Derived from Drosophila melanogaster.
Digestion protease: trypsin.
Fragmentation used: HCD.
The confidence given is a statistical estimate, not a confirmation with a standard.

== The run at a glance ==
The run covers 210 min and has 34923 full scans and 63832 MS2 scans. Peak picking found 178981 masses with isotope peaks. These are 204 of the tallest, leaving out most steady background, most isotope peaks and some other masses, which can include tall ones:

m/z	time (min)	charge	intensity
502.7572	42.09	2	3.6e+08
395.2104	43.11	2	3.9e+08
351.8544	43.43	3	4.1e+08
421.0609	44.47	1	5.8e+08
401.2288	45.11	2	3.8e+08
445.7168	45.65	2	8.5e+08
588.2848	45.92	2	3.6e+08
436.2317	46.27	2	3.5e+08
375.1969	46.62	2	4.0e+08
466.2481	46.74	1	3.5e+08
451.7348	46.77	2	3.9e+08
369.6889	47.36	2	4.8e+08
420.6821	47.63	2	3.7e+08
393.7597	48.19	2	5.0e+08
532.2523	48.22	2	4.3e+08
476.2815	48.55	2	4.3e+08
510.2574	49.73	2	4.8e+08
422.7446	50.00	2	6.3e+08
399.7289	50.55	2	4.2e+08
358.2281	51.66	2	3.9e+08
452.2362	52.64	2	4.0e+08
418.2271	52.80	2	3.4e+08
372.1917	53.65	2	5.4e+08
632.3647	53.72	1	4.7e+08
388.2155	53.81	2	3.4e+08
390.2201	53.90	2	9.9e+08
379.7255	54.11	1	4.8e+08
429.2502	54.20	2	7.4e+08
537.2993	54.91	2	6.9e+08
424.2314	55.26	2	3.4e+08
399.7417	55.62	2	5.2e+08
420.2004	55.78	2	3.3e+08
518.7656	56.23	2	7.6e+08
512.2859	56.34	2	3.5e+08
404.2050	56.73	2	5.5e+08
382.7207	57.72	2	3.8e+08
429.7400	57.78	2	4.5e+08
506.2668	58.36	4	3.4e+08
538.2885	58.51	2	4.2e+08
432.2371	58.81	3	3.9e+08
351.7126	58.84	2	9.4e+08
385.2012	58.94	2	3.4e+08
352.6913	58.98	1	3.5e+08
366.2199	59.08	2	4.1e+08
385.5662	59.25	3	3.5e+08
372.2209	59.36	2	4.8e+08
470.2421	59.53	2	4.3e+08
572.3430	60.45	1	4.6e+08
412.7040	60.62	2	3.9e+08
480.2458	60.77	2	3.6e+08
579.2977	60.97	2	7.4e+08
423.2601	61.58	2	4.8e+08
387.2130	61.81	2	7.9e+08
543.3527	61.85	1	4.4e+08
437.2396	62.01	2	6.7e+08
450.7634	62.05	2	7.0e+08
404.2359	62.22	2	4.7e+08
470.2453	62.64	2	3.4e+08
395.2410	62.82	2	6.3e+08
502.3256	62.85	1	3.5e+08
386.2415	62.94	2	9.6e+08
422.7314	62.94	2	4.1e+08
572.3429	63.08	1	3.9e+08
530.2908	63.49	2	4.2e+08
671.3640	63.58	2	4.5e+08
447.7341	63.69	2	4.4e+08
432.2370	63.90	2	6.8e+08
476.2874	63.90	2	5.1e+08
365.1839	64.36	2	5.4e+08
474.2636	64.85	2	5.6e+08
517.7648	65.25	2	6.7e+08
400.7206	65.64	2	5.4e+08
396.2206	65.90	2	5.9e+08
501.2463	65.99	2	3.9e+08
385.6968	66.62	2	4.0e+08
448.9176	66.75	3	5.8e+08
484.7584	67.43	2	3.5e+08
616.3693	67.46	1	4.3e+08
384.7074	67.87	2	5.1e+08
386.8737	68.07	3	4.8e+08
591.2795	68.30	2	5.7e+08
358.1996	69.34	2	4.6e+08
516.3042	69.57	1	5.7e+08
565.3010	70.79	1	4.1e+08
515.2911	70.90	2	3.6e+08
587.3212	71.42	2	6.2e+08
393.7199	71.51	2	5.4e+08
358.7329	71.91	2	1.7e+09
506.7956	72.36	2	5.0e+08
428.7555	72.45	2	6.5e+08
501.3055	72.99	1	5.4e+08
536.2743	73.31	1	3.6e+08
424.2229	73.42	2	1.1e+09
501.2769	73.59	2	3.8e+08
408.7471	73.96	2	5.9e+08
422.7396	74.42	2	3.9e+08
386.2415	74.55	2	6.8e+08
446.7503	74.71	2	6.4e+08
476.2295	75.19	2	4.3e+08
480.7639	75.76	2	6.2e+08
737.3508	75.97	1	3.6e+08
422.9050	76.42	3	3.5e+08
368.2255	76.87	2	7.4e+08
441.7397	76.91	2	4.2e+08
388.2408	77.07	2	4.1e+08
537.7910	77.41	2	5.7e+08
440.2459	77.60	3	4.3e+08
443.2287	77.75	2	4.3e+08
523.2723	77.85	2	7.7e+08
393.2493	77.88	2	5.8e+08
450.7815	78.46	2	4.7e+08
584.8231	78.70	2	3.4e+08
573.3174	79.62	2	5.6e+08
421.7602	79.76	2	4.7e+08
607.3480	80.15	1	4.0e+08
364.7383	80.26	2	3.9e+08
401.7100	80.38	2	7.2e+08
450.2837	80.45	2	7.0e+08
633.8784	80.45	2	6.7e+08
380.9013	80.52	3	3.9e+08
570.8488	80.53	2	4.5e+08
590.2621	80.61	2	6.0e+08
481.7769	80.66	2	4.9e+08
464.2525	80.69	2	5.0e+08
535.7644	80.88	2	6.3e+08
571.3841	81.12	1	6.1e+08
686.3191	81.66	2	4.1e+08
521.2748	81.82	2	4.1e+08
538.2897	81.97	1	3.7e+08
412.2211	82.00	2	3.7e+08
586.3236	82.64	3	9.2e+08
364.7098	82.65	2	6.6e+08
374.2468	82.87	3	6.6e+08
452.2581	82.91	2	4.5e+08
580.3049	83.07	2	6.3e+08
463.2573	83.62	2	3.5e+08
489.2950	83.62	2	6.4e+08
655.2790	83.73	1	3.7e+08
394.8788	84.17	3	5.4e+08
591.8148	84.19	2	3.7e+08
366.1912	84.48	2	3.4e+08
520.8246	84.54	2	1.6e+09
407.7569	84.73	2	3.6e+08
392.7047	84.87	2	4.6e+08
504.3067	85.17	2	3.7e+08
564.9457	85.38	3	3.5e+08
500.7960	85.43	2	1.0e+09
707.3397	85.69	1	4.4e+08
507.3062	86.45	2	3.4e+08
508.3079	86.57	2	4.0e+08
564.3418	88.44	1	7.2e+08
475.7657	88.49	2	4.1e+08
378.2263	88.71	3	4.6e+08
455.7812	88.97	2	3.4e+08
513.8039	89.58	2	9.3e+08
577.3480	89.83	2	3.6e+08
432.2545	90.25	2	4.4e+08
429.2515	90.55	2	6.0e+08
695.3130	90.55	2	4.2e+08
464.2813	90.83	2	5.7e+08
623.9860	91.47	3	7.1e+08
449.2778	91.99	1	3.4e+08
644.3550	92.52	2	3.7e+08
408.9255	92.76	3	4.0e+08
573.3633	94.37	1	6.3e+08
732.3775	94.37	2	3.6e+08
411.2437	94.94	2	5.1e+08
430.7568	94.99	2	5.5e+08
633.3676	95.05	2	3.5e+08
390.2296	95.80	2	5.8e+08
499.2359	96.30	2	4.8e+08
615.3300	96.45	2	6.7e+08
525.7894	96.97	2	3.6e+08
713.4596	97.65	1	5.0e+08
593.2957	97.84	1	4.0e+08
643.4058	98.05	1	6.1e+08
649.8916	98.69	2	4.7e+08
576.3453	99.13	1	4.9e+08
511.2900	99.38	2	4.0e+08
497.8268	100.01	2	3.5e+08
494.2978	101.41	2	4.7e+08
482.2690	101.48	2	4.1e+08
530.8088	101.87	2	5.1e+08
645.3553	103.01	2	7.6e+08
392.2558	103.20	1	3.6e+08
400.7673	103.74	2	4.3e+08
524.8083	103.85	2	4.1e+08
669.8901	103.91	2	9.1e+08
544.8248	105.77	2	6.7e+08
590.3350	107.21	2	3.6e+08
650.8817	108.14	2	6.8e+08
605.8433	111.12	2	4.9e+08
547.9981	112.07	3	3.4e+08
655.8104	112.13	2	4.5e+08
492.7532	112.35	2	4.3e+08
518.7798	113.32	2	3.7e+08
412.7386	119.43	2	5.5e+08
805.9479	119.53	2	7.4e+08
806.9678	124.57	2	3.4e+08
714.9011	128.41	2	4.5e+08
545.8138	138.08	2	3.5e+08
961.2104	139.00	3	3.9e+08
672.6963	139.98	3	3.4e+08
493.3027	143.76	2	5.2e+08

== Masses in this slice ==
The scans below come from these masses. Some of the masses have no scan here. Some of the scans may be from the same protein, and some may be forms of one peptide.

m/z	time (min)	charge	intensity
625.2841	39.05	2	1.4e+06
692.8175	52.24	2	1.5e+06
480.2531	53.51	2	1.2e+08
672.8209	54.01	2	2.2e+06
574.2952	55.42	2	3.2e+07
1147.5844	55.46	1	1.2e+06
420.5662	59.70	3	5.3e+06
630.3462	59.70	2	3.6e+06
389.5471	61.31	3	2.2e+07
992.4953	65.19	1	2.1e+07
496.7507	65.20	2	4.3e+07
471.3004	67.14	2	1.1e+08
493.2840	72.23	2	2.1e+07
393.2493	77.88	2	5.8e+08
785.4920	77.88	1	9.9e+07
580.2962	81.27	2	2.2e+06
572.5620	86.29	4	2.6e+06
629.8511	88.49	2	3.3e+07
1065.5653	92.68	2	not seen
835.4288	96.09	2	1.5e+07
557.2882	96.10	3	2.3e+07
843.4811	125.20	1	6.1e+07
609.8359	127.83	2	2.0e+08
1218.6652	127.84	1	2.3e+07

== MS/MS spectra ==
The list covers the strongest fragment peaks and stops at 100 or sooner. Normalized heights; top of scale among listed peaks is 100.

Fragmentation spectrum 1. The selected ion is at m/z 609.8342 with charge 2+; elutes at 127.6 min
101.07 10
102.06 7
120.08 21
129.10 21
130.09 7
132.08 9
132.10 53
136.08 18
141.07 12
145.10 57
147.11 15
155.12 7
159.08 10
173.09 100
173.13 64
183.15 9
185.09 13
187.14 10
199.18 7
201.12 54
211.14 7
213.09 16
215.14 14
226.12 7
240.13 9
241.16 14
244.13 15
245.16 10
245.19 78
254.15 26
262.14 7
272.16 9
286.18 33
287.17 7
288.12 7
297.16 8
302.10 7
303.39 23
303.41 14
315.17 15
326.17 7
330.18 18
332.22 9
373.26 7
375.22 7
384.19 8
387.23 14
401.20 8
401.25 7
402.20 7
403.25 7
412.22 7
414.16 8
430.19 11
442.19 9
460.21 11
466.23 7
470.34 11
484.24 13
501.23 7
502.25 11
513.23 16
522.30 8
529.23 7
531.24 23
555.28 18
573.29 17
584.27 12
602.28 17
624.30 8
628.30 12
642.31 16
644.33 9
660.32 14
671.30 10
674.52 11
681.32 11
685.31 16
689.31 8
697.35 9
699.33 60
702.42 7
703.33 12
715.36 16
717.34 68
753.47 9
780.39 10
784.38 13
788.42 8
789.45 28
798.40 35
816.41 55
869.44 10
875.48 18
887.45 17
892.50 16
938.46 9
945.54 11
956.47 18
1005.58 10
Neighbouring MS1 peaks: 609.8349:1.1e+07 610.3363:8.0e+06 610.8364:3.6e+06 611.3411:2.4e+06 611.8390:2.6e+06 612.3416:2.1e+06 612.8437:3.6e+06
Ions assigned:
132.10: y1
245.19: y2
332.22: y3
403.25: y4
173.09: b2
286.18: b3
387.23: b4
502.25: b5
573.29: b6
660.32: b7
717.34: b8
816.41: b9
887.45: b10
484.24: b5-H2O
555.28: b6-H2O
642.31: b7-H2O
699.33: b8-H2O
798.40: b9-H2O
869.44: b10-H2O
956.47: b11-H2O
145.10: a2
788.42: a9
141.07: int(AS-H2O)
159.08: int(AS)
173.13: int(SL-CO)
187.14: int(IT-CO)
201.12: int(SL)
215.14: int(IT)
226.12: int(SGV-H2O)
244.13: int(SGV)
254.15: int(ASL-H2O)
272.16: int(ASL)
288.12: int(TDA)
315.17: int(ASGV)
401.20: int(AITD)
Peptide: TAITDASGVASLL, very high

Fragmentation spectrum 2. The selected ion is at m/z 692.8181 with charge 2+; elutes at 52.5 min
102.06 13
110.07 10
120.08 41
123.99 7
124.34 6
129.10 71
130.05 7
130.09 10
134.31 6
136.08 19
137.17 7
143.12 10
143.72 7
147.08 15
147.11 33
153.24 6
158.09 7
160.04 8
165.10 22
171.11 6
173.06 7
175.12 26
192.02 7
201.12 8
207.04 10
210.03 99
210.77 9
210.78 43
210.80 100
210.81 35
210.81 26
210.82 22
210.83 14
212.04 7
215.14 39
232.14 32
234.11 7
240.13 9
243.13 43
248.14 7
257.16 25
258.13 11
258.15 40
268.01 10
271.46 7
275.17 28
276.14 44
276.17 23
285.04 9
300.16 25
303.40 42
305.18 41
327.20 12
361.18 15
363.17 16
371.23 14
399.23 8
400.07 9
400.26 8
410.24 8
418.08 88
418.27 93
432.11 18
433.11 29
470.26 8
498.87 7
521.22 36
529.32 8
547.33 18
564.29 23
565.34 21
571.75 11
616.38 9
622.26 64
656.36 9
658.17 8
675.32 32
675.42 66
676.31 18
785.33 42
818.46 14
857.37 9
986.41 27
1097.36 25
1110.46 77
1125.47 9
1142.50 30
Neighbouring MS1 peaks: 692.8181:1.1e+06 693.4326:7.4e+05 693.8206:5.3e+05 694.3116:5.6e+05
Ions assigned:
147.11: y1
275.17: y2
857.37: y7
986.41: y8
1142.50: y10
571.75: y10²⁺
243.13: b2
300.16: b3
399.23: b4
1110.46: b10
129.10: y1-H2O
130.09: y1-NH3
257.16: y2-H2O
258.15: y2-NH3
1125.47: y10-NH3
215.14: a2
371.23: a4
102.06: imm. E
Peptide: LEGVETTNEDQK with a sodium ion in place of a proton (+21.982 Da) (unlocalised), high

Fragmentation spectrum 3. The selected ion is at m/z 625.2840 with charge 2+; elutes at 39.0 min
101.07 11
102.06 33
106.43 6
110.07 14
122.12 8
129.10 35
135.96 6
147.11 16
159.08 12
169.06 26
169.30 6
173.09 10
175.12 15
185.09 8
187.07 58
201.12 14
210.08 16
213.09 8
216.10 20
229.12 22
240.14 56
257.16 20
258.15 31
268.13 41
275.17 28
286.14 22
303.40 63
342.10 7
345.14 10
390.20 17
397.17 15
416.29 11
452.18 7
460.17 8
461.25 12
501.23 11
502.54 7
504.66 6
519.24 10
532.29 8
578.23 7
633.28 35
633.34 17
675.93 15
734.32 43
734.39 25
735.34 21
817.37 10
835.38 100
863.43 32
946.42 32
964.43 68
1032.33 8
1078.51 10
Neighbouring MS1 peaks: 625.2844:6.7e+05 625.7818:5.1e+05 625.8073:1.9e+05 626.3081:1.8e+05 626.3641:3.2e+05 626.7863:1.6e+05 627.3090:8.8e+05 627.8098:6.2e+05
Ions assigned:
147.11: y1
275.17: y2
390.20: y3
519.24: y4
633.28: y5
835.38: y7
964.43: y8
187.07: b2
286.14: b3
129.10: y1-H2O
257.16: y2-H2O
501.23: y4-H2O
817.37: y7-H2O
946.42: y8-H2O
169.06: b2-H2O
268.13: b3-H2O
397.17: b4-H2O
102.06: a1
159.08: a2
258.15: a3
201.12: int(VE-CO)
216.10: int(TN)
229.12: int(VE)
345.14: int(TNE)
460.17: int(TNED)
101.07: imm. Q
Peptide: EGVETTNEDQK, very high

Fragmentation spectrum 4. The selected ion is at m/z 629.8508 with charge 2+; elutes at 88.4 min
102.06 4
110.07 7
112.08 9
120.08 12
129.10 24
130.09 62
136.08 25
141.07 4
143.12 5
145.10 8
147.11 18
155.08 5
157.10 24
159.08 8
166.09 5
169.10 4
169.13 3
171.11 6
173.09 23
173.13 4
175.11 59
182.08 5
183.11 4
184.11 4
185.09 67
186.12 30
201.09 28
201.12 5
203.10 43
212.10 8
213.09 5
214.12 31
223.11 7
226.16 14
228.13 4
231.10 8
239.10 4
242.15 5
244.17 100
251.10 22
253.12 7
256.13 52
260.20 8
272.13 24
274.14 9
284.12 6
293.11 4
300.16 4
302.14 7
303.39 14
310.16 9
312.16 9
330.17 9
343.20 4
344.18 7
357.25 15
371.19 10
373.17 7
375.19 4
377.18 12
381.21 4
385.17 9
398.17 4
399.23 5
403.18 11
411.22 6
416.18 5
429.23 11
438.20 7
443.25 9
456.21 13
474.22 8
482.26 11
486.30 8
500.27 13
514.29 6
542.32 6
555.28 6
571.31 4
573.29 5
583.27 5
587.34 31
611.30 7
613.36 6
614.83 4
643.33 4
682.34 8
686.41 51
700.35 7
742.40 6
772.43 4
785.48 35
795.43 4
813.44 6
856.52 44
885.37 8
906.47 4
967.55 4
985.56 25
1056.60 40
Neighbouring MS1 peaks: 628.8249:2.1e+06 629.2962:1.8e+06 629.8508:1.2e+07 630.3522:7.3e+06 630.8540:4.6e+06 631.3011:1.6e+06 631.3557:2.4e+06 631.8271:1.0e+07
Ions assigned:
147.11: y1
244.17: y2
357.25: y3
486.30: y4
587.34: y5
686.41: y6
785.48: y7
856.52: y8
985.56: y9
1056.60: y10
203.10: b2
274.14: b3
403.18: b4
474.22: b5
573.29: b6
129.10: y1-H2O
130.09: y1-NH3
226.16: y2-H2O
967.55: y9-H2O
185.09: b2-H2O
256.13: b3-H2O
385.17: b4-H2O
456.21: b5-H2O
555.28: b6-H2O
175.11: a2
375.19: a4
143.12: int(AV-CO)
145.10: int(TA-CO)
155.08: int(TA-H2O)
171.11: int(AV)
173.09: int(TA)
173.13: int(VT-CO)
183.11: int(VT-H2O)
201.09: int(AE)
201.12: int(VT)
213.09: int(TE-H2O)
231.10: int(TE)
272.13: int(AEA)
284.12: int(TAE-H2O)
300.16: int(EAV)
302.14: int(TAE)
312.16: int(VTE-H2O)
330.17: int(VTE)
344.18: int(TEI)
371.19: int(AEAV)
373.17: int(TAEA)
399.23: int(EAVV)
429.23: int(VVTE)
443.25: int(VTEI)
102.06: imm. E
Peptide: TTAEAVVTEIPK, very high

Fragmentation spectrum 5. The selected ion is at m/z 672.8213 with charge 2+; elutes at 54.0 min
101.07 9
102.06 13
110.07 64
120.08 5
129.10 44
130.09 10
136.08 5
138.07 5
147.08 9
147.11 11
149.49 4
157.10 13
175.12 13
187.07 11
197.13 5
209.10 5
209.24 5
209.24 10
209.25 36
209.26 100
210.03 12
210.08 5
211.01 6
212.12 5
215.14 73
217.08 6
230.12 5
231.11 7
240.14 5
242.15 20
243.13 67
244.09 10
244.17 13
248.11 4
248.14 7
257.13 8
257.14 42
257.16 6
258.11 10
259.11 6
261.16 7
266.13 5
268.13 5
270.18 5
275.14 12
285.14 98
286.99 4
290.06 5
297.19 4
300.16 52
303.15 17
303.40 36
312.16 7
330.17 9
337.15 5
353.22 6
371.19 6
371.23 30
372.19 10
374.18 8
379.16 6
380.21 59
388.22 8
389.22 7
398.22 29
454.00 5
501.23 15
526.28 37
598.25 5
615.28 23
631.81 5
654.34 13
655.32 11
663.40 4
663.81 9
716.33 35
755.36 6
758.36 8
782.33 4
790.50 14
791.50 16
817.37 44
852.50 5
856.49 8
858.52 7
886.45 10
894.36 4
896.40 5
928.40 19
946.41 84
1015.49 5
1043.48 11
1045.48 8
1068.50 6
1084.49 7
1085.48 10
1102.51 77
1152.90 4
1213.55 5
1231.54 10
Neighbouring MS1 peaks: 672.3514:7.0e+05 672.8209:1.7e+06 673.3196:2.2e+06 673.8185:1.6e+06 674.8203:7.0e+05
Relative to scan 2, the neutral mass is about 39.99 Da lighter. Recurring here: that scan's b2, b3 and y1. Moved by the same mass: that scan's y7 to 817.37, y8 to 946.41, y10 to 1102.51.
Ions assigned:
147.11: y1
372.19: y3
501.23: y4
615.28: y5
716.33: y6
817.37: y7
946.41: y8
1045.48: y9
1102.51: y10
1231.54: y11
243.13: b2
300.16: b3
129.10: y1-H2O
130.09: y1-NH3
257.16: y2-H2O
598.25: y5-NH3
928.40: y8-H2O
1084.49: y10-H2O
1085.48: y10-NH3
215.14: a2
663.81: precursor-H2O²⁺
312.16: int(VET-H2O)
330.17: int(VET)
101.07: imm. Q
102.06: imm. E
Peptide: LEGVETTNED[-18.0106]QK, moderate

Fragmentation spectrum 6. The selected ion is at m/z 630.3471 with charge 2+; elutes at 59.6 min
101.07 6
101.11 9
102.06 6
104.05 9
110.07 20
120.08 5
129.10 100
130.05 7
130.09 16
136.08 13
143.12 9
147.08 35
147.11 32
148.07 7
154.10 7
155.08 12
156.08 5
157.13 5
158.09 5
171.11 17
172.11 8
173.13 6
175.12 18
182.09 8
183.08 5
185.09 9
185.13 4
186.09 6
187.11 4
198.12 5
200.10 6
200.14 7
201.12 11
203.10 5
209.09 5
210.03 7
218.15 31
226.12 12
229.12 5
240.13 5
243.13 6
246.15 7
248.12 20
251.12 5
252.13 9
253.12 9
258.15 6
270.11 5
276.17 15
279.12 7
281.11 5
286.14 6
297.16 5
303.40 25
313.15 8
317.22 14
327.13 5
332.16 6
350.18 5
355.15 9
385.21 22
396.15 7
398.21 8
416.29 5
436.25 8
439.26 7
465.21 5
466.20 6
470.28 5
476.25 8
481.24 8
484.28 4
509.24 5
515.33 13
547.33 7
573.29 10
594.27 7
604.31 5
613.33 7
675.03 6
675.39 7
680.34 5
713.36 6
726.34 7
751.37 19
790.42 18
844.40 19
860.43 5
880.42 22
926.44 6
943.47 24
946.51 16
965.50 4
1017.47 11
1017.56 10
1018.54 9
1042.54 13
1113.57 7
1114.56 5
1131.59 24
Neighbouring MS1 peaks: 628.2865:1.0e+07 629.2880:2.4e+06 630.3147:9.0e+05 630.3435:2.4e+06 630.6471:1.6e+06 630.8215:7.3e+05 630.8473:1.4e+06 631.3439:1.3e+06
Ions assigned:
147.11: y1
218.15: y2
317.22: y3
416.29: y4
547.33: y5
675.39: y7
790.42: y8
946.51: y10
1131.59: y12
470.28: b5
713.36: b8
844.40: b9
943.47: b10
1042.54: b11
1113.57: b12
129.10: y1-H2O
130.09: y1-NH3
200.14: y2-H2O
201.12: y2-NH3
1114.56: y12-NH3
226.12: b2-NH3
297.16: b3-NH3
313.15: b7-NH3²⁺
926.44: b10-NH3
101.11: a1
104.05: imm. M
Peptide: KNAGVDGAMVVAK, very high

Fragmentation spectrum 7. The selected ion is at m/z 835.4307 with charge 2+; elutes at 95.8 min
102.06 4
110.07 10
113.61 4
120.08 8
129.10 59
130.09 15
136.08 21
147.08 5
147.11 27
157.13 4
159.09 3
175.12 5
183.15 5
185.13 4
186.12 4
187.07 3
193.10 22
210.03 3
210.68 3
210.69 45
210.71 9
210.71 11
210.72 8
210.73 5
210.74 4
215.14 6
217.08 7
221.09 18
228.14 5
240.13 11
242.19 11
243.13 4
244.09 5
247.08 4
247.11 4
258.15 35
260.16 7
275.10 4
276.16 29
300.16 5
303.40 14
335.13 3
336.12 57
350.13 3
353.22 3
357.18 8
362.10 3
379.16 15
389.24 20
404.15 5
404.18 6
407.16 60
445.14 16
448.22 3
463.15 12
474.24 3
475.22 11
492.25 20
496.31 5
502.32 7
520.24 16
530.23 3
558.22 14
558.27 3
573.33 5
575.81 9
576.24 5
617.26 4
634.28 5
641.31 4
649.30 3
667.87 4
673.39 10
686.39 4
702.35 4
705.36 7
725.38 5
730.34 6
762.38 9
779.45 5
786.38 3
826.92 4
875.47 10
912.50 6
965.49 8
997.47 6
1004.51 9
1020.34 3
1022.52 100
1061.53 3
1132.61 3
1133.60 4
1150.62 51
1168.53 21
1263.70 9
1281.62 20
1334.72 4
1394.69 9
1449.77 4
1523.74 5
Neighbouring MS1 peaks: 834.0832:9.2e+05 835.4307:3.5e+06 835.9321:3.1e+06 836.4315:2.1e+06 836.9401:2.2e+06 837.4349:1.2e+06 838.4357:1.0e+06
Ions assigned:
147.11: y1
276.16: y2
389.24: y3
502.32: y4
673.39: y6
965.49: y8
1022.52: y9
1150.62: y10
575.81: y10²⁺
1263.70: y11
1334.72: y12
667.87: y12²⁺
1449.77: y13
725.38: y13²⁺
221.09: b2
336.12: b3
407.16: b4
520.24: b5
705.36: b7
997.47: b9
1168.53: b11
1281.62: b12
641.31: b12²⁺
1394.69: b13
1523.74: b14
762.38: b14²⁺
129.10: y1-H2O
130.09: y1-NH3
258.15: y2-H2O
1004.51: y9-H2O
1132.61: y10-H2O
1133.60: y10-NH3
193.10: a2
379.16: a4
492.25: a5
826.92: precursor-NH3²⁺
157.13: int(AL-CO)
185.13: int(AL)
186.12: int(KG)
187.07: int(DA)
215.14: int(IE-CO)
228.14: int(NL)
242.19: int(LK)
243.13: int(IE)
300.16: int(DAL)
335.13: int(YGN)
350.13: int(YDA)
448.22: int(YGNL)
102.06: imm. E
136.08: imm. Y
Peptide: GYDALKGEYGNLIEK, very high

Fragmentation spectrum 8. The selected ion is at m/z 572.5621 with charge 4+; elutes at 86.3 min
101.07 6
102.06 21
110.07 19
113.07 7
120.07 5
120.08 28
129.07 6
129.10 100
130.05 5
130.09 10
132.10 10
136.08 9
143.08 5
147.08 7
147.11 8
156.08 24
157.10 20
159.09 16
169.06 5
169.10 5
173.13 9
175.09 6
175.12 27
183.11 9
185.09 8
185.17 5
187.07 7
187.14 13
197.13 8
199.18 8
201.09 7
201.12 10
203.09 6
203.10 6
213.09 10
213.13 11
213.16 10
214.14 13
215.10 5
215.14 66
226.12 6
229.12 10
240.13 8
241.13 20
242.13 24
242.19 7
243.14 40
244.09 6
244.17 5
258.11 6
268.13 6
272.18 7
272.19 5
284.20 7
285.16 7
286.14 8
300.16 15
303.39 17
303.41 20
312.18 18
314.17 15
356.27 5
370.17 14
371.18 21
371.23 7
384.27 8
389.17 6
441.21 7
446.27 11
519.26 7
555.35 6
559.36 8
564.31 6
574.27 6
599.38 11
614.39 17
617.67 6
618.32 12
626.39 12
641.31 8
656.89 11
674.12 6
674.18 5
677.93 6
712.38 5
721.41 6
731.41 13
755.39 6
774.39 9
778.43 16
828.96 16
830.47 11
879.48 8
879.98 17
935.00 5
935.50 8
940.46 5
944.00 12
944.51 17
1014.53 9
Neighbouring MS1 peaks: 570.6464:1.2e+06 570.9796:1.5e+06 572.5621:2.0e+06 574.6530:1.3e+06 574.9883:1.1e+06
Ions assigned:
175.12: y1
272.19: y4²⁺
599.38: y10²⁺
656.89: y11²⁺
721.41: y12²⁺
778.43: y13²⁺
828.96: y14²⁺
879.48: y15²⁺
944.00: y16²⁺
243.14: b2
300.16: b3
935.00: y16-H2O²⁺
215.14: a2
268.13: int(EGV-H2O)
286.14: int(EGV)
101.07: imm. Q
102.06: imm. E
879.98: y15²⁺ isotope
935.50: y16-H2O²⁺ isotope
944.51: y16²⁺ isotope
Peptide: LEGVETTNEDQKLGVEIVRR with an M+2 precursor, very high

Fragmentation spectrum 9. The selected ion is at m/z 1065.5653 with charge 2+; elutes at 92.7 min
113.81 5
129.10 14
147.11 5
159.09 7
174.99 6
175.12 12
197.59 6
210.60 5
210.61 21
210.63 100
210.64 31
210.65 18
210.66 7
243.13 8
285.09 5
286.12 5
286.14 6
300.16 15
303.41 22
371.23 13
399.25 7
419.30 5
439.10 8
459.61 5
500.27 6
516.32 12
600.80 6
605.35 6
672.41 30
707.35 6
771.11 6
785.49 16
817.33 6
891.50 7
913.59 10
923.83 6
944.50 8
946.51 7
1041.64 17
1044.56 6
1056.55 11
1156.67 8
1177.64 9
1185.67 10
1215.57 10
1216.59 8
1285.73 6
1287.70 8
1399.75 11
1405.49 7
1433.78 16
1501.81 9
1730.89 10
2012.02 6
Ions assigned:
175.12: y1
516.32: y4
672.41: y6
785.49: y7
913.59: y8
1041.64: y9
1156.67: y10
1285.73: y11
1399.75: y12
1730.89: y15
243.13: b2
300.16: b3
1056.55: precursor-NH3²⁺
286.14: int(EGV)
Peptide: LEGVETTNEDQKLGVEIVR with an M+1 precursor, very high

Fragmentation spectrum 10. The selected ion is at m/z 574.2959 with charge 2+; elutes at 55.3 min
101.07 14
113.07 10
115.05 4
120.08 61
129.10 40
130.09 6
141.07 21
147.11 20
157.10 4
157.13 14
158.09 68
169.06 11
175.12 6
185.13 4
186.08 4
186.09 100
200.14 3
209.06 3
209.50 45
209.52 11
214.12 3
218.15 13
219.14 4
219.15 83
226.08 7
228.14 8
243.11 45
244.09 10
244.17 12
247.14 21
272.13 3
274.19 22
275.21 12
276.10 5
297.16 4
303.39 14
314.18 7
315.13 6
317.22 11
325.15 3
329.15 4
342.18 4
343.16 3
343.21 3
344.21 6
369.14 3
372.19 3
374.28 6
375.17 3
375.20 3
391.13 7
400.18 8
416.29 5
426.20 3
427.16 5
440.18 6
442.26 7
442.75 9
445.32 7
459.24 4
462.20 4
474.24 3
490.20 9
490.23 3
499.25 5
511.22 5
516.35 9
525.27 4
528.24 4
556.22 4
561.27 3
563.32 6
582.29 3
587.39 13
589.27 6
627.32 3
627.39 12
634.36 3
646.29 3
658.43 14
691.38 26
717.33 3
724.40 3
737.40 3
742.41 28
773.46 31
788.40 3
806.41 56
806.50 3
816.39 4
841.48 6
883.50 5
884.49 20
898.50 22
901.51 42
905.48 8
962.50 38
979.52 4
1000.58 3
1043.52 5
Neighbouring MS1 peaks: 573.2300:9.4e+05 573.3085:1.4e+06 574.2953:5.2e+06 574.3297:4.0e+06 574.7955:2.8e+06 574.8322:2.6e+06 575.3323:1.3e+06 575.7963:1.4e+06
Against scan 6, this peptide measures about 112.10 Da lighter. Shared peaks include that scan's y1, y2, y3 and y4.
Ions assigned:
147.11: y1
218.15: y2
317.22: y3
416.29: y4
563.32: y5
634.36: y6
691.38: y7
806.41: y8
905.48: y9
962.50: y10
186.09: b2
243.11: b3
342.18: b4
129.10: y1-H2O
130.09: y1-NH3
200.14: y2-H2O
627.39: y7-CH4SO
742.41: y8-CH4SO
788.40: y8-H2O
841.48: y9-CH4SO
898.50: y10-CH4SO
169.06: b2-NH3
226.08: b3-NH3
325.15: b4-NH3
440.18: b5-NH3
158.09: a2
314.18: a4
228.14: int(AGV)
244.09: int(DGA)
272.13: int(GVD)
276.10: int(GAM[+15.9949])
329.15: int(GVDG)
343.16: int(AGVD)
375.17: int(GAM[+15.9949]V)
391.13: int(DGAM[+15.9949])
Peptide: NAGVDGAM[+15.9949]VVAK, very high

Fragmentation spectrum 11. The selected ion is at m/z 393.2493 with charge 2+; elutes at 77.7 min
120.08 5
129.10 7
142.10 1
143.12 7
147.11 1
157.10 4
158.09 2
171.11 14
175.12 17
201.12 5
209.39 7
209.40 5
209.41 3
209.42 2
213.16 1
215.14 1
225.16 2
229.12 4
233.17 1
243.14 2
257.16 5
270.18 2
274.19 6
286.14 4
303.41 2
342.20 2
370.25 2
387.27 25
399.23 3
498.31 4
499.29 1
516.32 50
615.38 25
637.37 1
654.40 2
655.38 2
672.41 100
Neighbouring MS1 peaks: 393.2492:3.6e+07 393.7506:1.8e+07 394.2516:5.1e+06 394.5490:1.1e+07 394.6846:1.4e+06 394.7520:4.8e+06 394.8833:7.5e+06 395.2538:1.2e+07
Ions assigned:
175.12: y1
274.19: y2
387.27: y3
516.32: y4
615.38: y5
672.41: y6
171.11: b2
270.18: b3
399.23: b4
158.09: y1-NH3
257.16: y2-NH3
370.25: y3-NH3
498.31: y4-H2O
499.29: y4-NH3
654.40: y6-H2O
655.38: y6-NH3
143.12: a2
129.10: int(GV-CO)
157.10: int(GV)
201.12: int(VE-CO)
213.16: int(IV)
215.14: int(EI-CO)
229.12: int(VE)
243.14: int(EI)
286.14: int(GVE)
342.20: int(VEI)
Peptide: LGVEIVR, very high

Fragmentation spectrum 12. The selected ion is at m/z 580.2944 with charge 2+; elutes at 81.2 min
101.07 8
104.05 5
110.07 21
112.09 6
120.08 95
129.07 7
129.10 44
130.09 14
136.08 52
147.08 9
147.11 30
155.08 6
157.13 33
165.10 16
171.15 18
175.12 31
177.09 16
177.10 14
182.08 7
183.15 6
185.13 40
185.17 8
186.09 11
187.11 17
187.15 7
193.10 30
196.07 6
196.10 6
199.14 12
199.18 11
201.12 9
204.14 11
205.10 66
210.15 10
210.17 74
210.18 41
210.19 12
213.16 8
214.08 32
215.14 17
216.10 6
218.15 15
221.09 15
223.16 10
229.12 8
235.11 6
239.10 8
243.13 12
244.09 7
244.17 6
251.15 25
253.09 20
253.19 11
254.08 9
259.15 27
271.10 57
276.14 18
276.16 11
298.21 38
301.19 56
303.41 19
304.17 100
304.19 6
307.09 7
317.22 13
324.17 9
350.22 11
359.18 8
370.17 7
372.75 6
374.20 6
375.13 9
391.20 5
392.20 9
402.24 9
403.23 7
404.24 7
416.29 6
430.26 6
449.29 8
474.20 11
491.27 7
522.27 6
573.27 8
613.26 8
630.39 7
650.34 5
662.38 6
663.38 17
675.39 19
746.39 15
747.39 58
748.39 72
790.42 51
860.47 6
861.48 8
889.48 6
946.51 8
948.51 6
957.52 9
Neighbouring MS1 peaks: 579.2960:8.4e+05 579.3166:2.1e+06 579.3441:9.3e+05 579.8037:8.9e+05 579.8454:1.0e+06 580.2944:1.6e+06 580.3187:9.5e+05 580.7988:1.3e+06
Compared with scan 10, the neutral mass is about 12.00 Da heavier. The peaks in common include that scan's y1, y2, y3 and y4.
Ions assigned:
147.11: y1
218.15: y2
317.22: y3
416.29: y4
675.39: y7
790.42: y8
889.48: y9
946.51: y10
214.08: b2
271.10: b3
370.17: b4
613.26: b7
129.10: y1-H2O
130.09: y1-NH3
201.12: y2-NH3
196.07: b2-H2O
253.09: b3-H2O
254.08: b3-NH3
186.09: a2
104.05: imm. M
Peptide: [+27.9949]-NAGVDGAMVVAK, moderate

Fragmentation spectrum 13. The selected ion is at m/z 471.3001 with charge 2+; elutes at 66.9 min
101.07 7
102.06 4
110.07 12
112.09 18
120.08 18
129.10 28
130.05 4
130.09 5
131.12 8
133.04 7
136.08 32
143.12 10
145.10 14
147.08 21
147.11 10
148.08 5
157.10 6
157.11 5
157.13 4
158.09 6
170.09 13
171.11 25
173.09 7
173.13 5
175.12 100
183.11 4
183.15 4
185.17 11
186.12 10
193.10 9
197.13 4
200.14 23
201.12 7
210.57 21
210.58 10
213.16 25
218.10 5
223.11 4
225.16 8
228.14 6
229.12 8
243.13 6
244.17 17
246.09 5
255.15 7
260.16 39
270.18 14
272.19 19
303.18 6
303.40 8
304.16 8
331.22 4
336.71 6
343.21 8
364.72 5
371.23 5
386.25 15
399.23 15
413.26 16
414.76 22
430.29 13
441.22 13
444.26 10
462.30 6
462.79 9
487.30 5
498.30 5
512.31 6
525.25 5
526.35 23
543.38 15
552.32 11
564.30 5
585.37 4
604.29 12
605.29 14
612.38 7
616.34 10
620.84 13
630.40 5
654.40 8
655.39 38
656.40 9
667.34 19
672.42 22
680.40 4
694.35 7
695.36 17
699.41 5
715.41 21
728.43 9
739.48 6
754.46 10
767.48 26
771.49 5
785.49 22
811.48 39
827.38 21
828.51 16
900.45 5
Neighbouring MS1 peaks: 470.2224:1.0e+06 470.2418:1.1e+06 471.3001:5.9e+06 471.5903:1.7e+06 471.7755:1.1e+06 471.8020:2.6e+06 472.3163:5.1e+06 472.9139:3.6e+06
Relative to scan 11, the neutral mass is about 156.10 Da heavier. Shared peaks include scan 11's b2, b3, b4 and y1. Shifted by that mass: that scan's y2 to 430.29 (y3 here), y3 to 543.38 (y4 here), y4 to 672.42 (y5 here), y5 to 771.49 (y6 here), y6 to 828.51 (y7 here).
Ions assigned:
175.12: y1
331.22: y2
430.29: y3
543.38: y4
272.19: y4²⁺
672.42: y5
336.71: y5²⁺
771.49: y6
386.25: y6²⁺
828.51: y7
414.76: y7²⁺
171.11: b2
270.18: b3
399.23: b4
512.31: b5
767.48: b7
157.11: y1-H2O
158.09: y1-NH3
413.26: y3-NH3
526.35: y4-NH3
654.40: y5-H2O
655.39: y5-NH3
754.46: y6-NH3
811.48: y7-NH3
143.12: a2
371.23: a4
739.48: a7
462.30: precursor-H2O²⁺
462.79: precursor-NH3²⁺
498.30: int(EIVR)
102.06: imm. E
112.09: imm. R-NH3
Peptide: LGVEIVRR, very high

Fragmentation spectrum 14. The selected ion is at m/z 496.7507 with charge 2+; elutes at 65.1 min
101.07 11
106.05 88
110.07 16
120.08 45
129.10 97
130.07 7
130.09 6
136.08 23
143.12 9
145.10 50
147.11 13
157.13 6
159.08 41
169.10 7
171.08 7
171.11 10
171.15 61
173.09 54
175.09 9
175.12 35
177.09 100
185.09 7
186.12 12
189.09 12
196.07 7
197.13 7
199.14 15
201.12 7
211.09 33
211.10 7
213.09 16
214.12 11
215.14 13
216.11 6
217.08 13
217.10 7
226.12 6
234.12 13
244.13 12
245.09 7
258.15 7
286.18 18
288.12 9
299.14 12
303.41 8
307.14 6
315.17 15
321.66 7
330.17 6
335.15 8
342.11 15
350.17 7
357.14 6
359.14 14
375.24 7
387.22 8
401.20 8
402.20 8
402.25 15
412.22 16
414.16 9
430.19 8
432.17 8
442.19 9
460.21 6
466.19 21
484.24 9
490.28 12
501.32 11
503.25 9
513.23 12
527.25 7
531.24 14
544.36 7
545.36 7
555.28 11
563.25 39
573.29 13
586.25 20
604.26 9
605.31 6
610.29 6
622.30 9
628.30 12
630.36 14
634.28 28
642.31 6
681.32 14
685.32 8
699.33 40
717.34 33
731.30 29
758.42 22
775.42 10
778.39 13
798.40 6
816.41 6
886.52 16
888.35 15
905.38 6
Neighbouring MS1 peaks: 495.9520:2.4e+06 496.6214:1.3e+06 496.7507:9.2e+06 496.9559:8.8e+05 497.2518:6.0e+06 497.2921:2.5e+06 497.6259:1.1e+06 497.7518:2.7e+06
Relative to scan 1, this peptide measures about 226.17 Da lighter. Shared peaks include scan 1's b2, b3, b4, b6, b8 and b9. Shifted by that mass: that scan's y3 to 106.05 (y1 here), y4 to 177.09 (y2 here).
Ions assigned:
106.05: y1
177.09: y2
173.09: b2
286.18: b3
387.22: b4
573.29: b6
717.34: b8
816.41: b9
159.08: y2-H2O
258.15: y3-H2O
315.17: y4-H2O
402.20: y5-H2O
484.24: b5-H2O
555.28: b6-H2O
642.31: b7-H2O
699.33: b8-H2O
798.40: b9-H2O
145.10: a2
226.12: int(SGV-H2O)
244.13: int(SGV)
288.12: int(TDA)
330.17: int(ITD)
401.20: int(AITD)
Peptide: TAITDASGVAS, very high

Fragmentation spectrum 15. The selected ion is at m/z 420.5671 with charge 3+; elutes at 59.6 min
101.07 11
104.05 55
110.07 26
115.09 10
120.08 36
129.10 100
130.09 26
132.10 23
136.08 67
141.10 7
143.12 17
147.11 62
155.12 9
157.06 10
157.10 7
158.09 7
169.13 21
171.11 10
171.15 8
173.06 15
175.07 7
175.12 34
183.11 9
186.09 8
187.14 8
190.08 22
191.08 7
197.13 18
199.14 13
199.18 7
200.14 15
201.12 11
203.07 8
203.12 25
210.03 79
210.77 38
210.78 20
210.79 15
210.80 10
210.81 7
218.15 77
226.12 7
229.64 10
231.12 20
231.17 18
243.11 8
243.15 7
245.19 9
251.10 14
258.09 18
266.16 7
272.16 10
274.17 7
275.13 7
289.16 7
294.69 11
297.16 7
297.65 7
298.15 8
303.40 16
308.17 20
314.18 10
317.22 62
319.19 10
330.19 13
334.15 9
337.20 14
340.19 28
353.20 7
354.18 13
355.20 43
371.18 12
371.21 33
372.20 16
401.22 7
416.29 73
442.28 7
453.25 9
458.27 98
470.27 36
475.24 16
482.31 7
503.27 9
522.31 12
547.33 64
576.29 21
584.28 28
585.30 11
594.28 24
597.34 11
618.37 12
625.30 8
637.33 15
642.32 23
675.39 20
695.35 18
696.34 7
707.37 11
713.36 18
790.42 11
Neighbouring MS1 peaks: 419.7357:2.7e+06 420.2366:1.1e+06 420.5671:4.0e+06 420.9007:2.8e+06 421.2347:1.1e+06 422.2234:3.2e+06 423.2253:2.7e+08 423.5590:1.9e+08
The same neutral mass as scan 6, in a different charge state and at about the same time. Shared peaks include scan 6's b8, y1, y2, y3, y4, y5, y7 and y8.
Ions assigned:
147.11: y1
218.15: y2
317.22: y3
416.29: y4
547.33: y5
274.17: y5²⁺
618.37: y6
675.39: y7
790.42: y8
243.15: b2
314.18: b3
371.21: b4
470.27: b5
585.30: b6
642.32: b7
713.36: b8
129.10: y1-H2O
130.09: y1-NH3
200.14: y2-H2O
201.12: y2-NH3
226.12: b2-NH3
297.16: b3-NH3
353.20: b4-H2O
354.18: b4-NH3
453.25: b5-NH3
625.30: b7-NH3
695.35: b8-H2O
442.28: a5
243.11: int(NAG)
330.19: int(MVV)
401.22: int(AMVV)
104.05: imm. M
Peptide: KNAGVDGAMVVAK, very high

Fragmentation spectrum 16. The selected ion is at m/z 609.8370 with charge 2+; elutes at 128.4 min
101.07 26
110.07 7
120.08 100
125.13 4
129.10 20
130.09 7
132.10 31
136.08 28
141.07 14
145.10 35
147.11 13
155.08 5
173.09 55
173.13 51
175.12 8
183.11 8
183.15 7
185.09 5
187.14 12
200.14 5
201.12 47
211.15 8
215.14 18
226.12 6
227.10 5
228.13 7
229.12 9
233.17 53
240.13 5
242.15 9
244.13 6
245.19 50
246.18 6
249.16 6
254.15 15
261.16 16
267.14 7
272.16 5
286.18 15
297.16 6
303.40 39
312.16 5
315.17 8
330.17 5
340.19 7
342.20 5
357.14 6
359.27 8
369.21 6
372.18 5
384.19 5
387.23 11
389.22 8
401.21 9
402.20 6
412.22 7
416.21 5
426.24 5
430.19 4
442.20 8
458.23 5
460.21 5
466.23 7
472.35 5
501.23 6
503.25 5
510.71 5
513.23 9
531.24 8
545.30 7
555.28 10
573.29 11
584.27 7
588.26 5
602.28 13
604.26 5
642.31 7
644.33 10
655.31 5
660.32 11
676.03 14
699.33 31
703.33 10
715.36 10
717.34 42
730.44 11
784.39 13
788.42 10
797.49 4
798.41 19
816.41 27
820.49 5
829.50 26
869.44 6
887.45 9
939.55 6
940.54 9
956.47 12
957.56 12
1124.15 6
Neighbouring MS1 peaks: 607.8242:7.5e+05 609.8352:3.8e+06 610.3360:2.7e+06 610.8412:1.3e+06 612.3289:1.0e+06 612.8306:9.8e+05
Same precursor as scan 1. The peaks in common include that scan's b4, b6, b7, b8, b9, b10, y1 and y2.
Ions assigned:
132.10: y1
245.19: y2
173.09: b2
286.18: b3
387.23: b4
573.29: b6
660.32: b7
717.34: b8
816.41: b9
887.45: b10
155.08: b2-H2O
369.21: b4-H2O
555.28: b6-H2O
642.31: b7-H2O
699.33: b8-H2O
798.41: b9-H2O
869.44: b10-H2O
956.47: b11-H2O
145.10: a2
788.42: a9
226.12: int(SGV-H2O)
228.13: int(GVA)
244.13: int(SGV)
254.15: int(ASL-H2O)
272.16: int(ASL)
312.16: int(ITD-H2O)
315.17: int(ASGV)
330.17: int(ITD)
401.21: int(AITD)
Peptide: TAITDASGVASLL, very high

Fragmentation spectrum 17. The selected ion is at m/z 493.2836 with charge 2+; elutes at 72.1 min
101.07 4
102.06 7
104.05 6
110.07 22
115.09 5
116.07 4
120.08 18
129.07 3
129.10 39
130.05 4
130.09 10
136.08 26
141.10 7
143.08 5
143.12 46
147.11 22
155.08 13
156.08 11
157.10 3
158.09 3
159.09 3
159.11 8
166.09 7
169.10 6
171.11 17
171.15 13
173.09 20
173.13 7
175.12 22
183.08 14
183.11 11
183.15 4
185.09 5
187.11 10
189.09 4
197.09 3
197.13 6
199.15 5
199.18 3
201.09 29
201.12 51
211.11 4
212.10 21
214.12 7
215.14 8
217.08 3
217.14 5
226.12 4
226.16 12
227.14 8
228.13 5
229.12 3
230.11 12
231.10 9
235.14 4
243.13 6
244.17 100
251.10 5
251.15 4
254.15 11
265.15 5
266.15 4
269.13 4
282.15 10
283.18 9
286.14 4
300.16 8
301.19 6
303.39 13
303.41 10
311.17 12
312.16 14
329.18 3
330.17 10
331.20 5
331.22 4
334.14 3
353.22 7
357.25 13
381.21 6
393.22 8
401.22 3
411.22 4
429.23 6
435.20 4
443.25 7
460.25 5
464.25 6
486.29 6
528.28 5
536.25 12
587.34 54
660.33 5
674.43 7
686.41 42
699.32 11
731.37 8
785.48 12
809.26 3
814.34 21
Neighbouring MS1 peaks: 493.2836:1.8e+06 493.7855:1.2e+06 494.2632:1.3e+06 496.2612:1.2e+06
Compared with scan 4, this peptide measures about 273.13 Da lighter. Recurring here: scan 4's y1, y2, y3, y4, y5, y6 and y7. Moved by the same mass: scan 4's b5 to 201.09 (b2 here), b6 to 300.16 (b3 here).
Ions assigned:
147.11: y1
244.17: y2
357.25: y3
486.29: y4
587.34: y5
686.41: y6
785.48: y7
201.09: b2
300.16: b3
129.10: y1-H2O
130.09: y1-NH3
226.16: y2-H2O
227.14: y2-NH3
183.08: b2-H2O
282.15: b3-H2O
381.21: b4-H2O
102.06: a1
173.09: a2
312.16: int(VTE-H2O)
330.17: int(VTE)
429.23: int(VVTE)
443.25: int(VTEI)
Peptide: EAVVTEIPK, very high

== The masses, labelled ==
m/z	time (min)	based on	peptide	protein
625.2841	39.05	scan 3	EGVETTNEDQK	Hsp60A
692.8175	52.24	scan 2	LEGVETTNEDQK and a sodium ion in place of a proton (+21.982 Da), position not fixed by the fragments	Hsp60A
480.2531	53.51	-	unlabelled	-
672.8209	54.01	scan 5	LEGVETTNED[-18.0106]QK (uncertain)	Hsp60A, if the peptide is right
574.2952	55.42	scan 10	NAGVDGAM[+15.9949]VVAK	Hsp60A (or a close relative)
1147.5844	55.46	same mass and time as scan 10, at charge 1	NAGVDGAM[+15.9949]VVAK	Hsp60A (or a close relative)
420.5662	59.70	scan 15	KNAGVDGAMVVAK	Hsp60A (or a close relative)
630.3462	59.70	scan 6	KNAGVDGAMVVAK	Hsp60A (or a close relative)
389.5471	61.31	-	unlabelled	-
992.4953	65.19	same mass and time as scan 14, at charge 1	TAITDASGVAS	Hsp60A
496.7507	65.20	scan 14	TAITDASGVAS	Hsp60A
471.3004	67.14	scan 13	LGVEIVRR	Hsp60A
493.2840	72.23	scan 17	EAVVTEIPK	Hsp60A
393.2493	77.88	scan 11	LGVEIVR	Hsp60A
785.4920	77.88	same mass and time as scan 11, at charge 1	LGVEIVR	Hsp60A
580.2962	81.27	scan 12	[+27.9949]-NAGVDGAMVVAK (uncertain)	Hsp60A (or a close relative), if the peptide is right
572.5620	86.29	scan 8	LEGVETTNEDQKLGVEIVRR with an M+2 precursor	Hsp60A
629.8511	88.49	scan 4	TTAEAVVTEIPK	Hsp60A
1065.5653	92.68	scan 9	LEGVETTNEDQKLGVEIVR with an M+1 precursor	Hsp60A
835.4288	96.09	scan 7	GYDALKGEYGNLIEK	Hsp60A
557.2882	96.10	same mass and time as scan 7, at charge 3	GYDALKGEYGNLIEK	Hsp60A
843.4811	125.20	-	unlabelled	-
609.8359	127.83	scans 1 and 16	TAITDASGVASLL	Hsp60A
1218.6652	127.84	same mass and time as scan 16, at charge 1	TAITDASGVASLL	Hsp60A

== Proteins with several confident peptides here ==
- Scans 1, 2, 3, 4, 6, 7, 8, 9, 10, 11, 13, 14, 15, 16 and 17: 13 peptides of Heat shock protein 60A (Hsp60A, O02649). These scans cover residues 447-466, 477-489, 498-512 and 523-547 of its 573 residues. 2 of the peptides could also come from a close relative. Scans 5 and 12 may belong here too.